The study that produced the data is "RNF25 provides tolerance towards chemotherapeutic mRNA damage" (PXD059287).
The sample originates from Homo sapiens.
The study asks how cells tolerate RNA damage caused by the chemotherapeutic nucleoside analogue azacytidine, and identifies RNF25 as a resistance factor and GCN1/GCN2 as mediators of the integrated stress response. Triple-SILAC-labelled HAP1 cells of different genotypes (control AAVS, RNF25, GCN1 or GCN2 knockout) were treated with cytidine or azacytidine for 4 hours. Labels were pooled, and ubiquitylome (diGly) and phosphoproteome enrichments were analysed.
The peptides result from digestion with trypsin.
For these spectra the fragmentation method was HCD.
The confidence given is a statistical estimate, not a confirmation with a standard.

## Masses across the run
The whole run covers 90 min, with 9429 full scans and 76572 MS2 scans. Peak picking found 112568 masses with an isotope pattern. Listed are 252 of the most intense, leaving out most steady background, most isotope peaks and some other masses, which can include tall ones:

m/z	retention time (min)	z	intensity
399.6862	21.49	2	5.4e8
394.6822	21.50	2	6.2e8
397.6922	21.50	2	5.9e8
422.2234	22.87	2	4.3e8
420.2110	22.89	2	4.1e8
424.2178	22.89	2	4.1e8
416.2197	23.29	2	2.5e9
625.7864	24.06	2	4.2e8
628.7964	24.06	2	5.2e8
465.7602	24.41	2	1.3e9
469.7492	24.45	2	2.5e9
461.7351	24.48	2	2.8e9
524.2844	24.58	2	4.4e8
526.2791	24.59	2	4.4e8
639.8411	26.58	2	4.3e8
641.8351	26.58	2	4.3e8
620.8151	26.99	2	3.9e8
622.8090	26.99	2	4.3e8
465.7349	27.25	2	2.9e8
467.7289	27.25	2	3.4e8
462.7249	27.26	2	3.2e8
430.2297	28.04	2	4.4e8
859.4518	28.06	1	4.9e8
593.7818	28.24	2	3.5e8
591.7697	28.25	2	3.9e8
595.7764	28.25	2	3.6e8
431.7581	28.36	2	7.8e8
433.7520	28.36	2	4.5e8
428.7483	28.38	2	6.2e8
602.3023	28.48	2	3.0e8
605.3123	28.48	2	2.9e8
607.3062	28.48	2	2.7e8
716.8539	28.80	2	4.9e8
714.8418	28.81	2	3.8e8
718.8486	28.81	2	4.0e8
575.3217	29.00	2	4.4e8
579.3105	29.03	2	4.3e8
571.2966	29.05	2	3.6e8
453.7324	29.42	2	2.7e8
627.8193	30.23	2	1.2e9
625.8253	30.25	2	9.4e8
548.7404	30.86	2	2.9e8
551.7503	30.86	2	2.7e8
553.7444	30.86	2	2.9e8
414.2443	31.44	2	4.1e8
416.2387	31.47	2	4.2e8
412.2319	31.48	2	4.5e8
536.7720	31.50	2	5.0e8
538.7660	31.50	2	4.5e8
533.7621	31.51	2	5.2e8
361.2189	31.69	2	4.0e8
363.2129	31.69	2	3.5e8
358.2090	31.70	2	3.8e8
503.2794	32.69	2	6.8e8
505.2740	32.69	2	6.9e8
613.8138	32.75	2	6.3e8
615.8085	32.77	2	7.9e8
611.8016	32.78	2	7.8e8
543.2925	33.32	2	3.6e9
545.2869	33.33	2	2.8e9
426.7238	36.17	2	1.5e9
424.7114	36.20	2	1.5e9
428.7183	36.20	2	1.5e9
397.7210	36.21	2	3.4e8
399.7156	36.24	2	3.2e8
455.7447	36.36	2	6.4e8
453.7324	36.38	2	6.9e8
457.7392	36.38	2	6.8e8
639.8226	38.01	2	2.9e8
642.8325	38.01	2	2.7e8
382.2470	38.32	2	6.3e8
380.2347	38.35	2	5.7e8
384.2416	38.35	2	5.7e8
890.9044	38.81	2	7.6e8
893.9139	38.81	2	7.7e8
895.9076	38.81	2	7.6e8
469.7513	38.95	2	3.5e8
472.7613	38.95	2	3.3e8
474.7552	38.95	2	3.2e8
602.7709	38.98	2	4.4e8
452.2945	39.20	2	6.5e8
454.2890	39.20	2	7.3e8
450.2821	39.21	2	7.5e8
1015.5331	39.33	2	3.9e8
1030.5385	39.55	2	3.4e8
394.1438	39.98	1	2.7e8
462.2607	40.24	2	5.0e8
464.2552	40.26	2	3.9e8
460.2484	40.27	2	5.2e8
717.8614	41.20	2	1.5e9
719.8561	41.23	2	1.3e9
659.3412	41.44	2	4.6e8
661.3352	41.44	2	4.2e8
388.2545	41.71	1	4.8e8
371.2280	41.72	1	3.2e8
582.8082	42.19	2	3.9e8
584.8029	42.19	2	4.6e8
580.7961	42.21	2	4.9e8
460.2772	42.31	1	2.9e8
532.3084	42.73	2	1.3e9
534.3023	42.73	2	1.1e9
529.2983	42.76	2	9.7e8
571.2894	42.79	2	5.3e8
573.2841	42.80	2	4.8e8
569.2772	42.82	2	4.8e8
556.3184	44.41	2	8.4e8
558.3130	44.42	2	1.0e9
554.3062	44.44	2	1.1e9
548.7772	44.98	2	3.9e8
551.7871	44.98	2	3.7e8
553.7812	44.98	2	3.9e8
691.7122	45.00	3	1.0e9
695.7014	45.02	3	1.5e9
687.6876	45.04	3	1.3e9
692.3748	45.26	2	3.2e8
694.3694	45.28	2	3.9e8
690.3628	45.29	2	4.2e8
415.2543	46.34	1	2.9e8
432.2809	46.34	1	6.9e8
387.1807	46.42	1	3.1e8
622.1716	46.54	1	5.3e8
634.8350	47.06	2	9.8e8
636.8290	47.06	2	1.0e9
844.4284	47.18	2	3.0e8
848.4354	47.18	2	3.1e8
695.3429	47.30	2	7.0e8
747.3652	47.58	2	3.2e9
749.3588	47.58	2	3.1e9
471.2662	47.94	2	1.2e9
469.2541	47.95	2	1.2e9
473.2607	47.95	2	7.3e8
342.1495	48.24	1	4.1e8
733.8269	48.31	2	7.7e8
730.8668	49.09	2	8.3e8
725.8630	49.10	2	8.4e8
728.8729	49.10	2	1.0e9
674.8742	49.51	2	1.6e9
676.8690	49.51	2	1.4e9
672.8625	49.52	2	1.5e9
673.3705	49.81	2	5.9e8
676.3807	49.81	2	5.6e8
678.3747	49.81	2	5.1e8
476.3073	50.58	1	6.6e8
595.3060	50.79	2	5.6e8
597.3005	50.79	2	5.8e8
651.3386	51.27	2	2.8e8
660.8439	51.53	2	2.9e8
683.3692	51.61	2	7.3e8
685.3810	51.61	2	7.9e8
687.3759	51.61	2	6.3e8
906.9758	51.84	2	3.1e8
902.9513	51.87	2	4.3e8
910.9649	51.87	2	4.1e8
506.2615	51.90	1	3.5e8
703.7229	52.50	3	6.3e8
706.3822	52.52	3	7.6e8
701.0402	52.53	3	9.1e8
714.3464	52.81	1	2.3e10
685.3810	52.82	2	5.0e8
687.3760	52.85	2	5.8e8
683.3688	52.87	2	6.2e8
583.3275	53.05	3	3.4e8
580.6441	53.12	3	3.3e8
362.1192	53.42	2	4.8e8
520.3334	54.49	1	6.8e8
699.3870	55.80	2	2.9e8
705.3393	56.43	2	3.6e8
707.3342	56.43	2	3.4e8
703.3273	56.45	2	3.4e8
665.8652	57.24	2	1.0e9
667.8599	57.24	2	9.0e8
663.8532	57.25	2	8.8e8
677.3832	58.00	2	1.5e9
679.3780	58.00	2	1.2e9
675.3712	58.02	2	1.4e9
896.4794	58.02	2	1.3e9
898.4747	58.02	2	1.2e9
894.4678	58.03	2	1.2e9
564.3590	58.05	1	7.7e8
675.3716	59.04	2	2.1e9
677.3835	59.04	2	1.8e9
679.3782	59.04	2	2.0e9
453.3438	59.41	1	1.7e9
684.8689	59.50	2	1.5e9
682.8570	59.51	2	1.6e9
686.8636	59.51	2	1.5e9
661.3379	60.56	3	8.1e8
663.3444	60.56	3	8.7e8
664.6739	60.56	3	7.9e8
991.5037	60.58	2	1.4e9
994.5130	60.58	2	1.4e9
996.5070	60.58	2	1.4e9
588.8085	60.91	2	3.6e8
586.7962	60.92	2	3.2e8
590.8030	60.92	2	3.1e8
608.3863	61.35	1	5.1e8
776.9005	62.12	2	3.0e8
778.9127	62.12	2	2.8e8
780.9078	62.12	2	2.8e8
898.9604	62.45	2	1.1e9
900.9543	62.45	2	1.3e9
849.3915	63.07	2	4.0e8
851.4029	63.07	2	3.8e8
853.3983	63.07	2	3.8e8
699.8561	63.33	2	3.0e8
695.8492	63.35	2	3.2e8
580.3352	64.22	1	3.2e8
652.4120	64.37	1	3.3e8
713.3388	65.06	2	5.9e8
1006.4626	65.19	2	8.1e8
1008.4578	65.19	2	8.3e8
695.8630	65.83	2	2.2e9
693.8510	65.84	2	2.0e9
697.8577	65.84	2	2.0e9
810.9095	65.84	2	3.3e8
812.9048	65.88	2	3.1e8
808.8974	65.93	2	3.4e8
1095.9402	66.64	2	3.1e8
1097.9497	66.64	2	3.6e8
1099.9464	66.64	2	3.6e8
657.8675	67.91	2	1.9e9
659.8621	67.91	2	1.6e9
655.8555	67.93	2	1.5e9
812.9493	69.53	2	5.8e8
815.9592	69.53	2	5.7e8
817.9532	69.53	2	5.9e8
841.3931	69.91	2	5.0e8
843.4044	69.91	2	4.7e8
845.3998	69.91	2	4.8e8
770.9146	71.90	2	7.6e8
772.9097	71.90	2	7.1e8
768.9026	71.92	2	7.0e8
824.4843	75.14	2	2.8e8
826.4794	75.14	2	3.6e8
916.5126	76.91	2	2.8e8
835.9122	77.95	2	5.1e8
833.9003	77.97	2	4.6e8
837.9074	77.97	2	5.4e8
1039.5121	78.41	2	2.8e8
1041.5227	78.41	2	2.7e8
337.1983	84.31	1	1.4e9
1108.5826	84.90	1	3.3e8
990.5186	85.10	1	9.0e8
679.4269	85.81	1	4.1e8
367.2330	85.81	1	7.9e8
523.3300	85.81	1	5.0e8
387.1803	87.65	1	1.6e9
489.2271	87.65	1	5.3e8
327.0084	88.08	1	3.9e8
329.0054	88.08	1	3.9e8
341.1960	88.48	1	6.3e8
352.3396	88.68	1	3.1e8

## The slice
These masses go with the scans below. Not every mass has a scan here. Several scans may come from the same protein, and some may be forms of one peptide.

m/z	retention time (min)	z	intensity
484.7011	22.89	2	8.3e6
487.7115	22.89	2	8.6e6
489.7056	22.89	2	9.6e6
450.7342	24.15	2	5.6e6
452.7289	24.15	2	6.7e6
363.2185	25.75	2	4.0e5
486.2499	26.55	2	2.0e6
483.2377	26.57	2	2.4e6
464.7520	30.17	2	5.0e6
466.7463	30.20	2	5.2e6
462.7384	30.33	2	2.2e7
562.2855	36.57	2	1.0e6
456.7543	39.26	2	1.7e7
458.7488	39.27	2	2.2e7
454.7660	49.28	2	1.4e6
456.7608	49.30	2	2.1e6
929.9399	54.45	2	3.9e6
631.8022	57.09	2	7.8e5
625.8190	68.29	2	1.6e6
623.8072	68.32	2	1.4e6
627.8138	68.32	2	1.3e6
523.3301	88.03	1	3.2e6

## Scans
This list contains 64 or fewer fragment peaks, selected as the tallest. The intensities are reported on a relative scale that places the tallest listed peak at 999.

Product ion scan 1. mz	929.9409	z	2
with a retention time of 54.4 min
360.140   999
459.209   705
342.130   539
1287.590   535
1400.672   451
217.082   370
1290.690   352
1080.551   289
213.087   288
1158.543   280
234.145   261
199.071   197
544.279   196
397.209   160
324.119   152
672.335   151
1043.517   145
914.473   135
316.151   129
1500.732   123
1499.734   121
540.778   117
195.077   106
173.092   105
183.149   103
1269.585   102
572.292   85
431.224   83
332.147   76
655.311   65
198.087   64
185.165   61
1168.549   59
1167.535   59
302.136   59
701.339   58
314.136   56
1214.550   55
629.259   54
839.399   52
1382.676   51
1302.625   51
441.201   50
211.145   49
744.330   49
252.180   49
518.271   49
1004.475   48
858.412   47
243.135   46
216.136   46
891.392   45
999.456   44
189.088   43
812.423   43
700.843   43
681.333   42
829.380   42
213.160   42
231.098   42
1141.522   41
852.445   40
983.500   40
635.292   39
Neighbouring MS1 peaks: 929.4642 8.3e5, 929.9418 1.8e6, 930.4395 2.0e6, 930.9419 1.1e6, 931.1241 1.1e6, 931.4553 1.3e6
Putative peptide: (ac)-TSEVIEDEK(gg)QFYSK, high, 99%
Marked peaks: int. VI-CO = 185.165; int. SE-CO = 189.088; int. SE-H2O = 199.071; b2-H2O = 213.087; int. VI = 213.160; y2-H2O = 216.136; int. SE = 217.082; b2 = 231.098; y2 = 234.145; int. IE = 243.135; int. SEV = 316.151; a3 = 332.147; b3-H2O = 342.130; b3 = 360.140; y3 = 397.209; b4-H2O = 441.201; b4 = 459.209; int. K(gg)QF = 518.271; y4 = 544.279; b5 = 572.292; y9-H2O(2+) = 635.292; y5-NH3 = 655.311; y5 = 672.335; int. K(gg)QFY = 681.333; y10(2+) = 700.843; b6 = 701.339; y13(2+) = 858.412; y6 = 914.473; y7 = 1043.517; y8-NH3 = 1141.522; y8 = 1158.543; y9-H2O = 1269.585; y9 = 1287.590; y10 = 1400.672; y11 = 1499.734; y11 M+1 = 1500.732

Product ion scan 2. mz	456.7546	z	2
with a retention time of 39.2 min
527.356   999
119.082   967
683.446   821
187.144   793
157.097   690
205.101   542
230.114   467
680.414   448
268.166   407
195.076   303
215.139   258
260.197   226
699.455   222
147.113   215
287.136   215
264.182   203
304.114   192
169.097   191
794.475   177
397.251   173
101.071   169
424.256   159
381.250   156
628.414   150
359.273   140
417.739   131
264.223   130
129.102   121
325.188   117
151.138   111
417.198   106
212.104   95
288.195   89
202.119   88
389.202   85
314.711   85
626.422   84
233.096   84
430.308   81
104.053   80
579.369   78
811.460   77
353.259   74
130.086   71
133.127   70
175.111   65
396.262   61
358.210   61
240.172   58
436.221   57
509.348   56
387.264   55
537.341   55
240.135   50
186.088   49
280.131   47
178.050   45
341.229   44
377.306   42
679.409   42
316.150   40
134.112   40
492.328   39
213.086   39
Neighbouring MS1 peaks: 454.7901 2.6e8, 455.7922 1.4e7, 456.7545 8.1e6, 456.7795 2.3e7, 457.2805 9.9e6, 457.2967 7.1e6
Putative peptide: TMTSDILK(+4), fairly high, 90%
Marked peaks: immonium M = 104.053; y1-H2O = 133.127; y1-NH3 = 134.112; y1 = 151.138; a2 = 205.101; b2 = 233.096; y2 = 264.223; y3 = 377.306; y5 = 579.369; y6 = 680.414; y7 = 811.460

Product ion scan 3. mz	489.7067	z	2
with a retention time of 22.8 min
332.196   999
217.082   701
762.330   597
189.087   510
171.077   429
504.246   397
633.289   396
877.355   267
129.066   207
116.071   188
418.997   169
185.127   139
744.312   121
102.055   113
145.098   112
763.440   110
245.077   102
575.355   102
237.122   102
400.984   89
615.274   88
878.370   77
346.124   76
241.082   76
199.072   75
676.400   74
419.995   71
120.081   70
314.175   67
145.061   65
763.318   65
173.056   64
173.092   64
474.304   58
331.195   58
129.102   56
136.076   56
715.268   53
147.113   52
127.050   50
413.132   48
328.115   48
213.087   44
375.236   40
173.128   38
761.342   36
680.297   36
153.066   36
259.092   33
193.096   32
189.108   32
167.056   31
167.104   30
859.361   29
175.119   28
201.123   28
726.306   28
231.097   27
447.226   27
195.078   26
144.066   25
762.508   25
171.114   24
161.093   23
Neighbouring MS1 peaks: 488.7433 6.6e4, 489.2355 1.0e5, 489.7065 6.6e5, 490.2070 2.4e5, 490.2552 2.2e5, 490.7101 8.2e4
Putative peptide: TDEEGDFR(+10), high, 99%
Marked peaks: immonium E = 102.055; immonium F = 120.081; int. GD-CO = 145.061; int. GD = 173.056; y1 = 185.127; a2 = 189.087; b2-H2O = 199.072; b2 = 217.082; int. EE-CO = 231.097; int. EE-H2O = 241.082; int. DE = 245.077; int. EE = 259.092; b3-H2O = 328.115; y2 = 332.196; b3 = 346.124; y3 = 447.226; y4 = 504.246; y5-H2O = 615.274; y5 = 633.289; y6-H2O = 744.312; y6 = 762.330; y7 = 877.355

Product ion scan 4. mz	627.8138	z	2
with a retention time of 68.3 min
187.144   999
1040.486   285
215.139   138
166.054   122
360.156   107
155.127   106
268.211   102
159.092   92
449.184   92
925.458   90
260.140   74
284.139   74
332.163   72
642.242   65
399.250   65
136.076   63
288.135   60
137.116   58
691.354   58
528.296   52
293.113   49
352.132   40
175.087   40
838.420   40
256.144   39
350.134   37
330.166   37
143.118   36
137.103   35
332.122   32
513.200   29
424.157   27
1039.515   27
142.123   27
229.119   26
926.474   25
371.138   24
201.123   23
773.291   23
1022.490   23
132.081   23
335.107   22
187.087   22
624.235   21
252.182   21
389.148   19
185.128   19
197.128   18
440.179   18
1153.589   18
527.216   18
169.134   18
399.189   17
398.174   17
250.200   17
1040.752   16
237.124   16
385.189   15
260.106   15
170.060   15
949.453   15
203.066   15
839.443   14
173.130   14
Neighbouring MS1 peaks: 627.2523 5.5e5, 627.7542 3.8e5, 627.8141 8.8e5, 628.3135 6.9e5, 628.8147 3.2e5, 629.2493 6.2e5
Putative peptide: TLDSFYEMLK(+8), high, 99%
Marked peaks: immonium Y = 136.076; y1-H2O = 137.116; y1 = 155.127; a2 = 187.144; b2-H2O = 197.128; int. LD-CO = 201.123; int. DS = 203.066; b2 = 215.139; int. LD = 229.119; y2-H2O = 250.200; y2 = 268.211; int. YE = 293.113; b3 = 330.166; int. DSF-H2O = 332.122; int. DSF = 350.134; int. SFY = 398.174; b4-H2O = 399.189; y3 = 399.250; int. YEM = 424.157; int. FYE = 440.179; int. DSFY = 513.200; int. SFYE = 527.216; y4 = 528.296; y5 = 691.354; y6 = 838.420; y7 = 925.458; y8-H2O = 1022.490; y8 = 1040.486

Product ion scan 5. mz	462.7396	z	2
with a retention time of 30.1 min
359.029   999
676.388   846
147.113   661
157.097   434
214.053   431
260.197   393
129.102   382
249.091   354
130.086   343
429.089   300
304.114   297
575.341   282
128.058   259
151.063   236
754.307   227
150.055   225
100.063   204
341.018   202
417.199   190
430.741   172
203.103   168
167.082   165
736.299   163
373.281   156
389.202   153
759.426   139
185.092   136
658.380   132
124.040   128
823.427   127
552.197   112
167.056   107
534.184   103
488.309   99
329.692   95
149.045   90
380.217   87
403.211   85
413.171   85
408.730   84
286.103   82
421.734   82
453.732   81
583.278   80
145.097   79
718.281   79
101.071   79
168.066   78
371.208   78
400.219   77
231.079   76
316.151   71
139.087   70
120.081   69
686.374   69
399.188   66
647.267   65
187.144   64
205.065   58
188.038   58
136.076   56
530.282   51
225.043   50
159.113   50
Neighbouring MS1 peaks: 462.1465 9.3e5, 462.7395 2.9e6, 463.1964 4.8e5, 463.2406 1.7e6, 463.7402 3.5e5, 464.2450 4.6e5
Putative peptide: TM(ox)TSDILK, high, 99%
Marked peaks: y1-H2O = 129.102; y1-NH3 = 130.086; y1 = 147.113; b2-CH4SO = 185.092; b2-H2O = 231.079; b2 = 249.091; y2 = 260.197; int. TSD-H2O = 286.103; int. TSD = 304.114; int. SDI = 316.151; y6-H2O(2+) = 329.692; y3 = 373.281; y7-H2O(2+) = 403.211; int. TSDI = 417.199; p-CH4SO(2+) = 430.741; p-H2O(2+) = 453.732; y4 = 488.309; b5-H2O = 534.184; b5 = 552.197; y5 = 575.341; b6-H2O = 647.267; y6-H2O = 658.380; y6 = 676.388; y7-CH4SO = 759.426; y7 = 823.427

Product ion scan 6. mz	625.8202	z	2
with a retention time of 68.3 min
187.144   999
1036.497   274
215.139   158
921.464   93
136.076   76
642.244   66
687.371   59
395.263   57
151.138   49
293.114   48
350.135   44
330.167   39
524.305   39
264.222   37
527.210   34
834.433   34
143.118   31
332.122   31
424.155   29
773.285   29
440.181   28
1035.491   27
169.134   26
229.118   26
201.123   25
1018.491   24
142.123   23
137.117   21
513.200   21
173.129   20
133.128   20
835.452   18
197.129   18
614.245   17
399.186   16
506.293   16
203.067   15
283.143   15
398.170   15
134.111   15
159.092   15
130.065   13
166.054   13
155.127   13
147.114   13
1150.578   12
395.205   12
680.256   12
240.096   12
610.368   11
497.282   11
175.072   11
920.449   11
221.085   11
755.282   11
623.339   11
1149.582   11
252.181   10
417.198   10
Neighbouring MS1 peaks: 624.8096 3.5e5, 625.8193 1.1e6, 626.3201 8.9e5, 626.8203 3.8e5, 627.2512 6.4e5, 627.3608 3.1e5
Relative to scan 4, this peptide measures about 3.99 Da lighter. Recurring here: that scan's b2 and b3. Moved by the same mass: scan 4's y1 to 151.138, y2 to 264.222, y3 to 395.263, y4 to 524.305, y5 to 687.371.
Putative peptide: TLDSFYEMLK(+4), high, 99%
Marked peaks: y1-H2O = 133.128; y1-NH3 = 134.111; immonium Y = 136.076; y1 = 151.138; int. DS-CO = 175.072; a2 = 187.144; b2-H2O = 197.129; int. LD-CO = 201.123; int. DS = 203.067; b2 = 215.139; int. LD = 229.118; y2 = 264.222; int. YE = 293.114; b3 = 330.167; int. DSF-H2O = 332.122; int. DSF = 350.135; y3 = 395.263; int. SFY = 398.170; b4-H2O = 399.186; b4 = 417.198; int. YEM = 424.155; int. FYE = 440.181; y4-H2O = 506.293; int. DSFY = 513.200; y4 = 524.305; int. SFYE = 527.210; y5 = 687.371; y6 = 834.433; y7 = 921.464; y8-H2O = 1018.491; y8 = 1036.497; y9 = 1149.582; y9 M+1 = 1150.578

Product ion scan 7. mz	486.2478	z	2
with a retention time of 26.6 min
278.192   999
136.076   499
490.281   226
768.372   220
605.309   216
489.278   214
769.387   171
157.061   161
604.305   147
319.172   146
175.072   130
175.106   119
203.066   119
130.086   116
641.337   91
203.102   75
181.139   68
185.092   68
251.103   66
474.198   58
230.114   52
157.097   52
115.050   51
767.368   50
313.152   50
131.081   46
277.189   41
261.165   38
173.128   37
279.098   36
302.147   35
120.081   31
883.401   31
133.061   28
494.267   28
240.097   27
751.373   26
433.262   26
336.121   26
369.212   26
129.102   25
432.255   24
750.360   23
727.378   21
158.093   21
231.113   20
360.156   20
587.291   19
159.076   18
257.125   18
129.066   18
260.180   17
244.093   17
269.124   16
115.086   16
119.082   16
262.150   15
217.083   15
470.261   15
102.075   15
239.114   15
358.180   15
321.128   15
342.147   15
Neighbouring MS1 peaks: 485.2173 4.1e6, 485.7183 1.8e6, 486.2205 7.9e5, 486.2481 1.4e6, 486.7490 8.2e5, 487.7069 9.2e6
Putative peptide: TTQFTDPR(+6), high, 99%
Marked peaks: immonium F = 120.081; a2 = 175.106; y1 = 181.139; b2-H2O = 185.092; b2 = 203.102; y2-H2O = 260.180; y2-NH3 = 261.165; y2 = 278.192; b3-H2O = 313.152; y4 = 494.267; y5 = 641.337; y6 = 769.387

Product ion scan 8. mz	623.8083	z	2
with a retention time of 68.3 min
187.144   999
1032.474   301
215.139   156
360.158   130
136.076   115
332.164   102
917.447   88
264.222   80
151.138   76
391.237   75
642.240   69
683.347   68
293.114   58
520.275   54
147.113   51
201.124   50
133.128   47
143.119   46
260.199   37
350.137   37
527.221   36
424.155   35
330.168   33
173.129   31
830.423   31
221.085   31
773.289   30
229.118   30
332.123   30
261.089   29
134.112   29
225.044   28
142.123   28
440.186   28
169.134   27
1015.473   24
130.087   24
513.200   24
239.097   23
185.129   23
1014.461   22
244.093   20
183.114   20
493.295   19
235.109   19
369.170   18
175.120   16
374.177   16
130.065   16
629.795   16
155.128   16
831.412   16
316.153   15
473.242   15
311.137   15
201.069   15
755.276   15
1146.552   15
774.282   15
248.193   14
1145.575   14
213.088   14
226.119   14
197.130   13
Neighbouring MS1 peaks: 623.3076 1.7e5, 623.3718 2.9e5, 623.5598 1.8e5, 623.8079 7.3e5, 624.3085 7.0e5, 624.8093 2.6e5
Compared with scan 6, this peptide measures about 4.02 Da lighter. Recurring here: that scan's b2 and b3. Shifted by that mass: that scan's y1 to 147.113, y2 to 260.199, y3 to 391.237, y4 to 520.275, y5 to 683.347.
Putative peptide: TLDSFYEMLK, high, 99%
Marked peaks: y1-NH3 = 130.087; immonium Y = 136.076; y1 = 147.113; a2 = 187.144; b2-H2O = 197.130; int. LD-CO = 201.124; b2 = 215.139; int. LD = 229.118; int. SF = 235.109; y2 = 260.199; int. EM = 261.089; int. YE = 293.114; int. FY = 311.137; int. LDS = 316.153; b3 = 330.168; int. DSF-H2O = 332.123; int. DSF = 350.137; int. EML = 374.177; y3 = 391.237; int. YEM = 424.155; int. FYE = 440.186; int. DSFY = 513.200; y4 = 520.275; y5 = 683.347; y6 = 830.423; y7 = 917.447; y8-H2O = 1014.461; y8-H2O M+1 = 1015.473; y8 = 1032.474; y9 = 1145.575

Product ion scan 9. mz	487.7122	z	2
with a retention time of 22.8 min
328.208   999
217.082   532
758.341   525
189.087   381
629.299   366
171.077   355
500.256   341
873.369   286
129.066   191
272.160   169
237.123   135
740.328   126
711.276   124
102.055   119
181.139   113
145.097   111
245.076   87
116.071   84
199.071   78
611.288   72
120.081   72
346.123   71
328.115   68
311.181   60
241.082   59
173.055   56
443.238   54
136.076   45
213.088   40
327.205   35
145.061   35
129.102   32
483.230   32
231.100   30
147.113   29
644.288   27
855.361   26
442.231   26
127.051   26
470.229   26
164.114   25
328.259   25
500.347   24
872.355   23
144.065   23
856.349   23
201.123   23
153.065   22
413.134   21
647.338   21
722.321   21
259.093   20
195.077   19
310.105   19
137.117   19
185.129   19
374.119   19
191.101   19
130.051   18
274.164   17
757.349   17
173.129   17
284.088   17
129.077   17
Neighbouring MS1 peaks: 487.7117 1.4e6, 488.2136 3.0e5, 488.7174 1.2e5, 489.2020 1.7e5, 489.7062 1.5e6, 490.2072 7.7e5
Relative to scan 3, the neutral mass is about 3.99 Da lighter. Recurring here: scan 3's b2 and b3. Shifted by that mass: that scan's y1 to 181.139, y2 to 328.208, y3 to 443.238, y4 to 500.256, y5 to 629.299.
Putative peptide: TDEEGDFR(+6), high, 99%
Marked peaks: immonium E = 102.055; immonium F = 120.081; int. GD-CO = 145.061; y1-NH3 = 164.114; int. GD = 173.055; y1 = 181.139; a2 = 189.087; b2-H2O = 199.071; b2 = 217.082; int. EE-CO = 231.100; int. EE-H2O = 241.082; int. DE = 245.076; int. EE = 259.093; y2-NH3 = 311.181; b3-H2O = 328.115; y2 = 328.208; b3 = 346.123; int. DEE = 374.119; y3 = 443.238; y4-NH3 = 483.230; y4 = 500.256; y5-H2O = 611.288; y5 = 629.299; y6-H2O = 740.328; y6 = 758.341; y7-H2O = 855.361; y7-NH3 = 856.349; y7 = 873.369

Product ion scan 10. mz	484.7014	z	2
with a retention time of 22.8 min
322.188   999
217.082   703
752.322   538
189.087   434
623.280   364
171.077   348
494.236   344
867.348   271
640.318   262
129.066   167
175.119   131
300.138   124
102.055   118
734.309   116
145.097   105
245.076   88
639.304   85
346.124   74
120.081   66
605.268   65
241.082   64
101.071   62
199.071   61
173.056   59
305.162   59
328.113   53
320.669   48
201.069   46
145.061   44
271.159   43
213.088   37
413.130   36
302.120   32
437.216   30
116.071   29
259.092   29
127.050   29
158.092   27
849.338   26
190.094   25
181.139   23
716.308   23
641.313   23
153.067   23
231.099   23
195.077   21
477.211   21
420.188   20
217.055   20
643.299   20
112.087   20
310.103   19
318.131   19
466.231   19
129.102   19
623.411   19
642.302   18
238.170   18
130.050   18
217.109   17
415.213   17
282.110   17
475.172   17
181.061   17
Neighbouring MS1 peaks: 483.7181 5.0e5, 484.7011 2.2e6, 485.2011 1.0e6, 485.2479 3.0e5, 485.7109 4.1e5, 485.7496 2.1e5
Compared with scan 9, this peptide measures about 6.02 Da lighter. Recurring here: that scan's b2 and b3. Shifted by that mass: that scan's y1 to 175.119, y2 to 322.188, y3 to 437.216, y4 to 494.236, y5 to 623.280.
Putative peptide: TDEEGDFR, high, 99%
Marked peaks: immonium E = 102.055; immonium R-NH3 = 112.087; immonium F = 120.081; int. GD-CO = 145.061; y1-NH3 = 158.092; int. GD = 173.056; y1 = 175.119; a2 = 189.087; b2-H2O = 199.071; b2 = 217.082; int. EE-CO = 231.099; int. EE-H2O = 241.082; int. DE = 245.076; int. EE = 259.092; y2-NH3 = 305.162; a3 = 318.131; y2 = 322.188; b3-H2O = 328.113; b3 = 346.124; y3-NH3 = 420.188; y3 = 437.216; b4 = 475.172; y4-NH3 = 477.211; y4 = 494.236; y5-H2O = 605.268; y5 = 623.280; y6-H2O = 734.309; y6 = 752.322; y7-H2O = 849.338; y7 = 867.348

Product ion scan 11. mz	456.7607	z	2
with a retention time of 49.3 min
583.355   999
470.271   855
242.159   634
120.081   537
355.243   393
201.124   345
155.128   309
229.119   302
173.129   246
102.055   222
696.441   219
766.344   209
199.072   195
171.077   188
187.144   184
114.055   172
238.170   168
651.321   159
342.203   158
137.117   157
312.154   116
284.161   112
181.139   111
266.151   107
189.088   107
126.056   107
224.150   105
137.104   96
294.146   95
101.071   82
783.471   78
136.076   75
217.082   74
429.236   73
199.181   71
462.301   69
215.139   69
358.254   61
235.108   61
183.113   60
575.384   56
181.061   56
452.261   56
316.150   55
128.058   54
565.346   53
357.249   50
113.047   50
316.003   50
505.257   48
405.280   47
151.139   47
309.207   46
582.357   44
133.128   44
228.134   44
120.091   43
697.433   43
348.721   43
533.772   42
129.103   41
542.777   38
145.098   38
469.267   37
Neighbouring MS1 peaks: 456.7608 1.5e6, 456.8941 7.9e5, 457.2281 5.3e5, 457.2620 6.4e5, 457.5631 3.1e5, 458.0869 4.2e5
Putative peptide: ESILDLSK(+8), high, 99%
Marked peaks: a1 = 102.055; y1-H2O = 137.117; y1 = 155.128; int. SI-CO = 173.129; int. SI-H2O = 183.113; a2 = 189.088; b2-H2O = 199.072; int. SI = 201.124; b2 = 217.082; y2-H2O = 224.150; int. LD = 229.119; y2 = 242.159; b3-H2O = 312.154; int. DLS = 316.150; int. ILD = 342.203; y6(2+) = 348.721; y3 = 355.243; int. SILD = 429.236; y4-H2O = 452.261; y4 = 470.271; y5-H2O = 565.346; y5 = 583.355; y6 = 696.441; y7 = 783.471

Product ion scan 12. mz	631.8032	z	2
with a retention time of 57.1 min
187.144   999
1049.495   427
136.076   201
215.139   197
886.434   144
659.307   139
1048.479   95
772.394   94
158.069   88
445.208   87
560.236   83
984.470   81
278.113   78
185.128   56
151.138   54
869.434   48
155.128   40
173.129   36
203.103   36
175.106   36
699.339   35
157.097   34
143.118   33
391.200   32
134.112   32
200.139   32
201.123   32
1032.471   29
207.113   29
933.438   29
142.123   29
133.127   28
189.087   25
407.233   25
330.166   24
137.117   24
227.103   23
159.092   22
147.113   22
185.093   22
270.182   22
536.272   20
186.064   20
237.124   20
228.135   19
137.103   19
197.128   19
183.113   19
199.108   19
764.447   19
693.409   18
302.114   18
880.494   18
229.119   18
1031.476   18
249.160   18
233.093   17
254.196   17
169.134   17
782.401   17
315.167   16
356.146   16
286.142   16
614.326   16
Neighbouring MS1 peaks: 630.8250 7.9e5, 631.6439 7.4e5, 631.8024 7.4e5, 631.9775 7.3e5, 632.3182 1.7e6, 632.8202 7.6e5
Compared with scan 8, the neutral mass is about 15.99 Da heavier. Recurring here: scan 8's b2, b3 and y1. Moved by the same mass: that scan's y3 to 407.233, y4 to 536.272, y5 to 699.339, y7 to 933.438.
Putative peptide: TLDSFYEM(ox)LK, high, 99%
Marked peaks: immonium Y = 136.076; y1 = 147.113; a2 = 187.144; b2-H2O = 197.128; int. LD-CO = 201.123; b2 = 215.139; int. LD = 229.119; b3 = 330.166; y3 = 407.233; y4 = 536.272; y5 = 699.339; y7 = 933.438; y8-CH4SO = 984.470

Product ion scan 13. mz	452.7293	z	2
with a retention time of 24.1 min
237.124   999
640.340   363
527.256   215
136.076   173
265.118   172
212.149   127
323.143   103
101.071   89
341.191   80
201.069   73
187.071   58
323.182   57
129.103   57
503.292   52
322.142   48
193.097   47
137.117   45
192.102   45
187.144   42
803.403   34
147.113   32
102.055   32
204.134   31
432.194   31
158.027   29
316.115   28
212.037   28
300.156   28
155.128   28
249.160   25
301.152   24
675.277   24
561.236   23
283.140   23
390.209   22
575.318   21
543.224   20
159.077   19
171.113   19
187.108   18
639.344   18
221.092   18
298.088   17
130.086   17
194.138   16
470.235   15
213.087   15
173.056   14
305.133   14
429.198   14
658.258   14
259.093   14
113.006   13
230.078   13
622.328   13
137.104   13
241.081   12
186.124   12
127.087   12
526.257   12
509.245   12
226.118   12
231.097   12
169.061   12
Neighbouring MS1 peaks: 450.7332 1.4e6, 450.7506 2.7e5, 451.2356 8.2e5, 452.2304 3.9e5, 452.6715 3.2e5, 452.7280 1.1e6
Putative peptide: TYLGEEGK(+8), high, 99%
Marked peaks: immonium E = 102.055; immonium Y = 136.076; y1-H2O = 137.117; y1 = 155.128; int. GE-CO = 159.077; int. GE-H2O = 169.061; int. LG = 171.113; int. GE = 187.071; y2-H2O = 194.138; y2 = 212.149; int. EE-CO = 231.097; a2 = 237.124; int. EE-H2O = 241.081; int. EE = 259.093; b2 = 265.118; int. LGE = 300.156; int. GEE = 316.115; y3-H2O = 323.182; y3 = 341.191; int. LGEE = 429.198; y4 = 470.235; y5-H2O = 509.245; y5 = 527.256; y6-H2O = 622.328; y6 = 640.340; y7 = 803.403

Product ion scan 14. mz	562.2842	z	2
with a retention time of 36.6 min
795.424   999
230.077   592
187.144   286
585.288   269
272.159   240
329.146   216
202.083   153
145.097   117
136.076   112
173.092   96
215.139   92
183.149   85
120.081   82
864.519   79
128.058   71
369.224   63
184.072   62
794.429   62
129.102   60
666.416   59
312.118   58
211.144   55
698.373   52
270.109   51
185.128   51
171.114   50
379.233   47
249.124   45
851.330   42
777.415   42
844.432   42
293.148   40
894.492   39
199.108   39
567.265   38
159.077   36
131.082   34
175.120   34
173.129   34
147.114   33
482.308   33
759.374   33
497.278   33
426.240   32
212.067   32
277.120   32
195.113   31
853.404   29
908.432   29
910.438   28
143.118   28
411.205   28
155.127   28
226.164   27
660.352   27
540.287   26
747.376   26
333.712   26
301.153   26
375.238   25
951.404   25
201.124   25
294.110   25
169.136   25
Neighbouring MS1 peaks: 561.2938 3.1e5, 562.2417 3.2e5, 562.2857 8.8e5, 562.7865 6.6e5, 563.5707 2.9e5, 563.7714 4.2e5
Putative peptide: NDVPLPTDSR(+10), high, 99%
Marked peaks: int. PT-CO = 171.114; int. PL-CO = 183.149; y1 = 185.128; int. PT = 199.108; a2 = 202.083; int. PL = 211.144; b2-H2O = 212.067; b2 = 230.077; y2 = 272.159; y5(2+) = 293.148; a3 = 301.153; b3-NH3 = 312.118; b3 = 329.146; y5 = 585.288; y6 = 698.373; y7-H2O = 777.415; y7 = 795.424; y8 = 894.492

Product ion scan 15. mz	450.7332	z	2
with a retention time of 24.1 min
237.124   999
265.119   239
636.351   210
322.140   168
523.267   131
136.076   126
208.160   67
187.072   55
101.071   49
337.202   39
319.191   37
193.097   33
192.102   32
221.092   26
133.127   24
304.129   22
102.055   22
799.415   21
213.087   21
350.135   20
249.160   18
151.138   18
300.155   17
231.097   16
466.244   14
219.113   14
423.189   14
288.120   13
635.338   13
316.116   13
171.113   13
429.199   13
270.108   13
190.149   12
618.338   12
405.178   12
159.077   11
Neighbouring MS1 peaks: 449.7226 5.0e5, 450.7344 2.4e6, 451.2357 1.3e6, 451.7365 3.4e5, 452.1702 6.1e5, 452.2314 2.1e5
Compared with scan 13, the neutral mass is about 3.99 Da lighter. Shared peaks include scan 13's b2. Shifted by that mass: scan 13's y1 to 151.138, y2 to 208.160, y3 to 337.202, y4 to 466.244, y5 to 523.267.
Putative peptide: TYLGEEGK(+4), high, 99%
Marked peaks: immonium E = 102.055; y1-H2O = 133.127; immonium Y = 136.076; y1 = 151.138; int. GE-CO = 159.077; int. LG = 171.113; int. GE = 187.072; y2-H2O = 190.149; y2 = 208.160; a2 = 237.124; b2 = 265.119; int. LGE = 300.155; int. GEE = 316.116; y3-H2O = 319.191; y3 = 337.202; int. LGEE = 429.199; y4 = 466.244; y5 = 523.267; y6-H2O = 618.338; y6 = 636.351; y7 = 799.415

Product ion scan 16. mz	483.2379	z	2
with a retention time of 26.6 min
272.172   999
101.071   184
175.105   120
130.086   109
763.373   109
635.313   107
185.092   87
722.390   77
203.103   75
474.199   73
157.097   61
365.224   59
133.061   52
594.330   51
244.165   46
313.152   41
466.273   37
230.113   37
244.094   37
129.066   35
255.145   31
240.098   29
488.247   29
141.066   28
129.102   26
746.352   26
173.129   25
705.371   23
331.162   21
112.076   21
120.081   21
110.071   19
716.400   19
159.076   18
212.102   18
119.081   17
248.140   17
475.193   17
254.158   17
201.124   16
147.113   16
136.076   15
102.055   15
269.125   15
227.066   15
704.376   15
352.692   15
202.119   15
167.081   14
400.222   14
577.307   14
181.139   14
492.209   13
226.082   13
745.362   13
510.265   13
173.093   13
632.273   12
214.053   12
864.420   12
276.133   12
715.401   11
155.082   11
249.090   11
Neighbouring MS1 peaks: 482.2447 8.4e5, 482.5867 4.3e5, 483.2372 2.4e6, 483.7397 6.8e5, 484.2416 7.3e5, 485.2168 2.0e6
Compared with scan 7, this peptide measures about 6.02 Da lighter. Shared peaks include that scan's b2. Shifted by that mass: scan 7's y2 to 272.172, y4 to 488.247, y5 to 635.313, y6 to 763.373.
Putative peptide: TTQFTDPR, high, 99%
Marked peaks: immonium Q = 101.071; immonium F = 120.081; b2-H2O = 185.092; int. TQ-CO = 202.119; b2 = 203.103; int. TQ-H2O = 212.102; int. TQ = 230.113; int. QF-CO = 248.140; y2-NH3 = 255.145; y2 = 272.172; int. QF = 276.133; b3-H2O = 313.152; b3 = 331.162; y4 = 488.247; int. QFTD = 492.209; y5 = 635.313; y6-H2O = 745.362; y6-NH3 = 746.352; y6 = 763.373; y7 = 864.420

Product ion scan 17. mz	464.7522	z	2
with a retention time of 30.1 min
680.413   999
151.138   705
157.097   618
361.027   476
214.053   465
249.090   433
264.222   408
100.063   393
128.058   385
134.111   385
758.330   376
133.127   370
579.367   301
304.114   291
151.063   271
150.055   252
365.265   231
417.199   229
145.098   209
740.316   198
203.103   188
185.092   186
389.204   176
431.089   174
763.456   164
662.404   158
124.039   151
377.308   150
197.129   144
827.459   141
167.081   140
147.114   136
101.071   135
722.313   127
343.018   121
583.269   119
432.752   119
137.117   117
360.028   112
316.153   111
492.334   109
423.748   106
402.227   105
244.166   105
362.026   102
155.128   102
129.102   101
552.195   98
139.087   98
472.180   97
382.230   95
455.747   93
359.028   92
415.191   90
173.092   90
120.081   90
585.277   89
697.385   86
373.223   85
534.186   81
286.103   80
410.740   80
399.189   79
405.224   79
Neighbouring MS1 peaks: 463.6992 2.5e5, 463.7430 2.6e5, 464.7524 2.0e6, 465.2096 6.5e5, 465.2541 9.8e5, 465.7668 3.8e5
Relative to scan 5, this peptide measures about 4.03 Da heavier. The peaks in common include that scan's b2 and b5. Shifted by that mass: that scan's y1 to 151.138, y2 to 264.222, y3 to 377.308, y4 to 492.334, y5 to 579.367.
Putative peptide: TM(ox)TSDILK(+4), high, 99%
Marked peaks: y1-H2O = 133.127; y1-NH3 = 134.111; y1 = 151.138; b2-CH4SO = 185.092; b2 = 249.090; y2 = 264.222; int. TSD-H2O = 286.103; int. TSD = 304.114; int. SDI = 316.153; y3 = 377.308; y7-H2O(2+) = 405.224; int. TSDI = 417.199; p-CH4SO(2+) = 432.752; p-H2O(2+) = 455.747; y4 = 492.334; b5-H2O = 534.186; b5 = 552.195; y5 = 579.367; y6-H2O = 662.404; y6 = 680.413; y7-CH4SO = 763.456

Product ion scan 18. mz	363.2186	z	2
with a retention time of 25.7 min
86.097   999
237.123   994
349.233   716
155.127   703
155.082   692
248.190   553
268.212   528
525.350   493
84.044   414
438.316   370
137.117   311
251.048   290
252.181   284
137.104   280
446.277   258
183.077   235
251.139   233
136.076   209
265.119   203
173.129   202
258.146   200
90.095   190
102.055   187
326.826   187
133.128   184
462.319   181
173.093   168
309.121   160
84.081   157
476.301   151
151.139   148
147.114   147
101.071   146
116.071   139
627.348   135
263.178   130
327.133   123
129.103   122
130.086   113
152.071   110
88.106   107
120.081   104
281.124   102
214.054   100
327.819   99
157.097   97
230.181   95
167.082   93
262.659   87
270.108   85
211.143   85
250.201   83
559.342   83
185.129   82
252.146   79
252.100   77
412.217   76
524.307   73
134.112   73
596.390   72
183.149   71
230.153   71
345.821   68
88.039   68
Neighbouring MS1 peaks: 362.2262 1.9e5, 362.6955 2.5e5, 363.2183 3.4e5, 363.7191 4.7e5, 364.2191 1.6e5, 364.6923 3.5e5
Putative peptide: EASGILK(+8), high, 99%
Marked peaks: immonium E-H2O = 84.044; immonium L/I = 86.097; a1 = 102.055; y1-H2O = 137.117; y1 = 155.127; a2 = 173.093; b2-H2O = 183.077; y2-H2O = 250.201; int. SGI = 258.146; y5(2+) = 263.178; y2 = 268.212; b3-H2O = 270.108; b4-H2O = 327.133; y4 = 438.316; y5 = 525.350; y6 = 596.390

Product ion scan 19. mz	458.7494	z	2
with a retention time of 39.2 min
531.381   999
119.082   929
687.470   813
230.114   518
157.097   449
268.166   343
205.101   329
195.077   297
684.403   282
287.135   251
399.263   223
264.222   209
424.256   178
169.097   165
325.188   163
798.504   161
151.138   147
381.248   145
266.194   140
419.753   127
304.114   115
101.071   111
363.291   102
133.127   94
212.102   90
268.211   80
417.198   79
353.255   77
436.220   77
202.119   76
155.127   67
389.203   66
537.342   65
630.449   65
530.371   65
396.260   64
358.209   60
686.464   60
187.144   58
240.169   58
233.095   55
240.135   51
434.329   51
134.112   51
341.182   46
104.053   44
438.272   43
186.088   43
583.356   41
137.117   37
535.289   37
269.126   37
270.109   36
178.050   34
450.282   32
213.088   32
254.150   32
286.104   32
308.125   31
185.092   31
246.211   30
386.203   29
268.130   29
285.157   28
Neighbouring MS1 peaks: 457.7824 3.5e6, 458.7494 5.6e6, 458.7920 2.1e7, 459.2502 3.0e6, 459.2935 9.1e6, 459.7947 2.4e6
Putative peptide: TMTSDILK(+8), low, 50%
Marked peaks: immonium M = 104.053; y1-H2O = 137.117; y1 = 155.127; a2 = 205.101; b2 = 233.095; y2 = 268.211; y5 = 583.356; y6 = 684.403

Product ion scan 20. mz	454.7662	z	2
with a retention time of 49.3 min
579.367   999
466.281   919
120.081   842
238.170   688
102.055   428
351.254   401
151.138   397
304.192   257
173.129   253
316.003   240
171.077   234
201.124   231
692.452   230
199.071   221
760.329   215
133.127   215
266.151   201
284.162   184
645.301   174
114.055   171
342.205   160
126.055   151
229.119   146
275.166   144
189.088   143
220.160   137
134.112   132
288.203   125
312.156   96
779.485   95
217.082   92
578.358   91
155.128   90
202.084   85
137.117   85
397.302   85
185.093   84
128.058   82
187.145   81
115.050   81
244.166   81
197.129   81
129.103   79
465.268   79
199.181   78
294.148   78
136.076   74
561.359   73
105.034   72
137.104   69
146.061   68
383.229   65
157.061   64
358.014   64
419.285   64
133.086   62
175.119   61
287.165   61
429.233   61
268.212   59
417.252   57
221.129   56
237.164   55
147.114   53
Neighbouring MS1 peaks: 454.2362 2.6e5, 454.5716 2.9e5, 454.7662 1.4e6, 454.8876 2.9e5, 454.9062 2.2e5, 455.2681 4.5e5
Against scan 11, this peptide measures about 3.99 Da lighter. Recurring here: scan 11's b2. Moved by the same mass: that scan's y1 to 151.138, y2 to 238.170, y3 to 351.254, y4 to 466.281, y5 to 579.367.
Putative peptide: ESILDLSK(+4), high, 99%
Marked peaks: a1 = 102.055; y1-H2O = 133.127; y1-NH3 = 134.112; y1 = 151.138; int. SI-CO = 173.129; a2 = 189.088; b2-H2O = 199.071; int. SI = 201.124; b2 = 217.082; y2-H2O = 220.160; int. LD = 229.119; y2 = 238.170; b3-H2O = 312.156; int. ILD = 342.205; y3 = 351.254; int. SILD = 429.233; y4 = 466.281; y5-H2O = 561.359; y5 = 579.367; y6 = 692.452; y7 = 779.485

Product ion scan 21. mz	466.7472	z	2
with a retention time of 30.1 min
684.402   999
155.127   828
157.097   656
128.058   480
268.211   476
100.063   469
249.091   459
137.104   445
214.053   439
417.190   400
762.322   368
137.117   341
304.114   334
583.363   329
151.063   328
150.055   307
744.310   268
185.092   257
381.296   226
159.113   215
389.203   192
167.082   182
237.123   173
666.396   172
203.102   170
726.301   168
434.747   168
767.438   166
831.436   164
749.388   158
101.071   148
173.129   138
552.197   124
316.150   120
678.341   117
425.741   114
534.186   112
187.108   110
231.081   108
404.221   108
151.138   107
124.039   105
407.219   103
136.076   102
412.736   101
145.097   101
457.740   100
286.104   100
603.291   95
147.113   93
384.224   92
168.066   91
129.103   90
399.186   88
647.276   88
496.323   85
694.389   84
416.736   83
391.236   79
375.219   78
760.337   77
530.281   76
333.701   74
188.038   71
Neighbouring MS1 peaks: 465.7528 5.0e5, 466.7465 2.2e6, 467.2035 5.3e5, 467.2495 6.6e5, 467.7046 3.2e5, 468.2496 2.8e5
Against scan 5, the neutral mass is about 8.02 Da heavier. Shared peaks include scan 5's b2 and b5. Moved by the same mass: that scan's y1 to 155.127, y2 to 268.211, y3 to 381.296, y4 to 496.323, y6 to 684.402.
Putative peptide: TM(ox)TSDILK(+8), high, 99%
Marked peaks: y1-H2O = 137.117; y1 = 155.127; b2-CH4SO = 185.092; b2-H2O = 231.081; b2 = 249.091; y2 = 268.211; int. TSD-H2O = 286.104; int. TSD = 304.114; int. SDI = 316.150; y6-H2O(2+) = 333.701; y3 = 381.296; y7-H2O(2+) = 407.219; p-CH4SO(2+) = 434.747; p-H2O(2+) = 457.740; y4 = 496.323; b5-H2O = 534.186; b5 = 552.197; b6-H2O = 647.276; y6-H2O = 666.396; y6 = 684.402; y7-CH4SO = 767.438; y7 = 831.436

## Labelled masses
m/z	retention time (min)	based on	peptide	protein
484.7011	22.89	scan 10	TDEEGDFR	JAM3
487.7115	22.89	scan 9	TDEEGDFR(+6)	JAM3
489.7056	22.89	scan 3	TDEEGDFR(+10)	JAM3
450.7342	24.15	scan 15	TYLGEEGK(+4)	NTMT1
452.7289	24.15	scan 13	TYLGEEGK(+8)	NTMT1
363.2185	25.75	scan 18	EASGILK(+8)	LSM7 (or a close relative)
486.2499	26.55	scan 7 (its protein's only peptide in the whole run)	TTQFTDPR(+6)	SMURF1 (or a close relative) (rests on one peptide)
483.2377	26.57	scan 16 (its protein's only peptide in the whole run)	TTQFTDPR	SMURF1 (or a close relative) (rests on one peptide)
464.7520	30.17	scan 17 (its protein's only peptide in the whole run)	TM(ox)TSDILK(+4)	MAD2L2 (rests on one peptide)
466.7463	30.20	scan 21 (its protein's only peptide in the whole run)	TM(ox)TSDILK(+8)	MAD2L2 (rests on one peptide)
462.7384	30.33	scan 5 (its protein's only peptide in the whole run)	TM(ox)TSDILK	MAD2L2 (rests on one peptide)
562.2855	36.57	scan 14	NDVPLPTDSR(+10)	JAM3
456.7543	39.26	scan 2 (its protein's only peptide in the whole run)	TMTSDILK(+4)	MAD2L2 (rests on one peptide)
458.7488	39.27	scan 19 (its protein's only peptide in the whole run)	TMTSDILK(+8) (only a guess)	MAD2L2, if the peptide is right (rests on one peptide)
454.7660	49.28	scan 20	ESILDLSK(+4)	LSM7
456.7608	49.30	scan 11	ESILDLSK(+8)	LSM7
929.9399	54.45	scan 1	(ac)-TSEVIEDEK(gg)QFYSK	NTMT1
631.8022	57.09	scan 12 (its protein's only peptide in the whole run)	TLDSFYEM(ox)LK	ITPRIP (rests on one peptide)
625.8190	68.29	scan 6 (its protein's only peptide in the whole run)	TLDSFYEMLK(+4)	ITPRIP (rests on one peptide)
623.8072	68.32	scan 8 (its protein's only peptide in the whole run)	TLDSFYEMLK	ITPRIP (rests on one peptide)
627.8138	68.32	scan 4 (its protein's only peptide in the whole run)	TLDSFYEMLK(+8)	ITPRIP (rests on one peptide)
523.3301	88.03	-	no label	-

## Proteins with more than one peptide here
- Scans 1, 13 and 15: 2 peptides of N-terminal Xaa-Pro-Lys N-methyltransferase 1 (NTMT1, Q9BV86). These scans cover residues 2-15 and 102-109 of its 223 residues.
- Scans 3, 9, 10 and 14: 2 peptides of Junctional adhesion molecule C (JAM3, Q9BX67). These scans cover residues 176-185 and 296-303 of its 310 residues.
- Scans 11, 18 and 20: 2 peptides of U6 snRNA-associated Sm-like protein LSm7 (LSM7, Q9UK45). These scans cover residues 10-17 and 32-38 of its 103 residues. 1 of the peptides could also come from a close relative.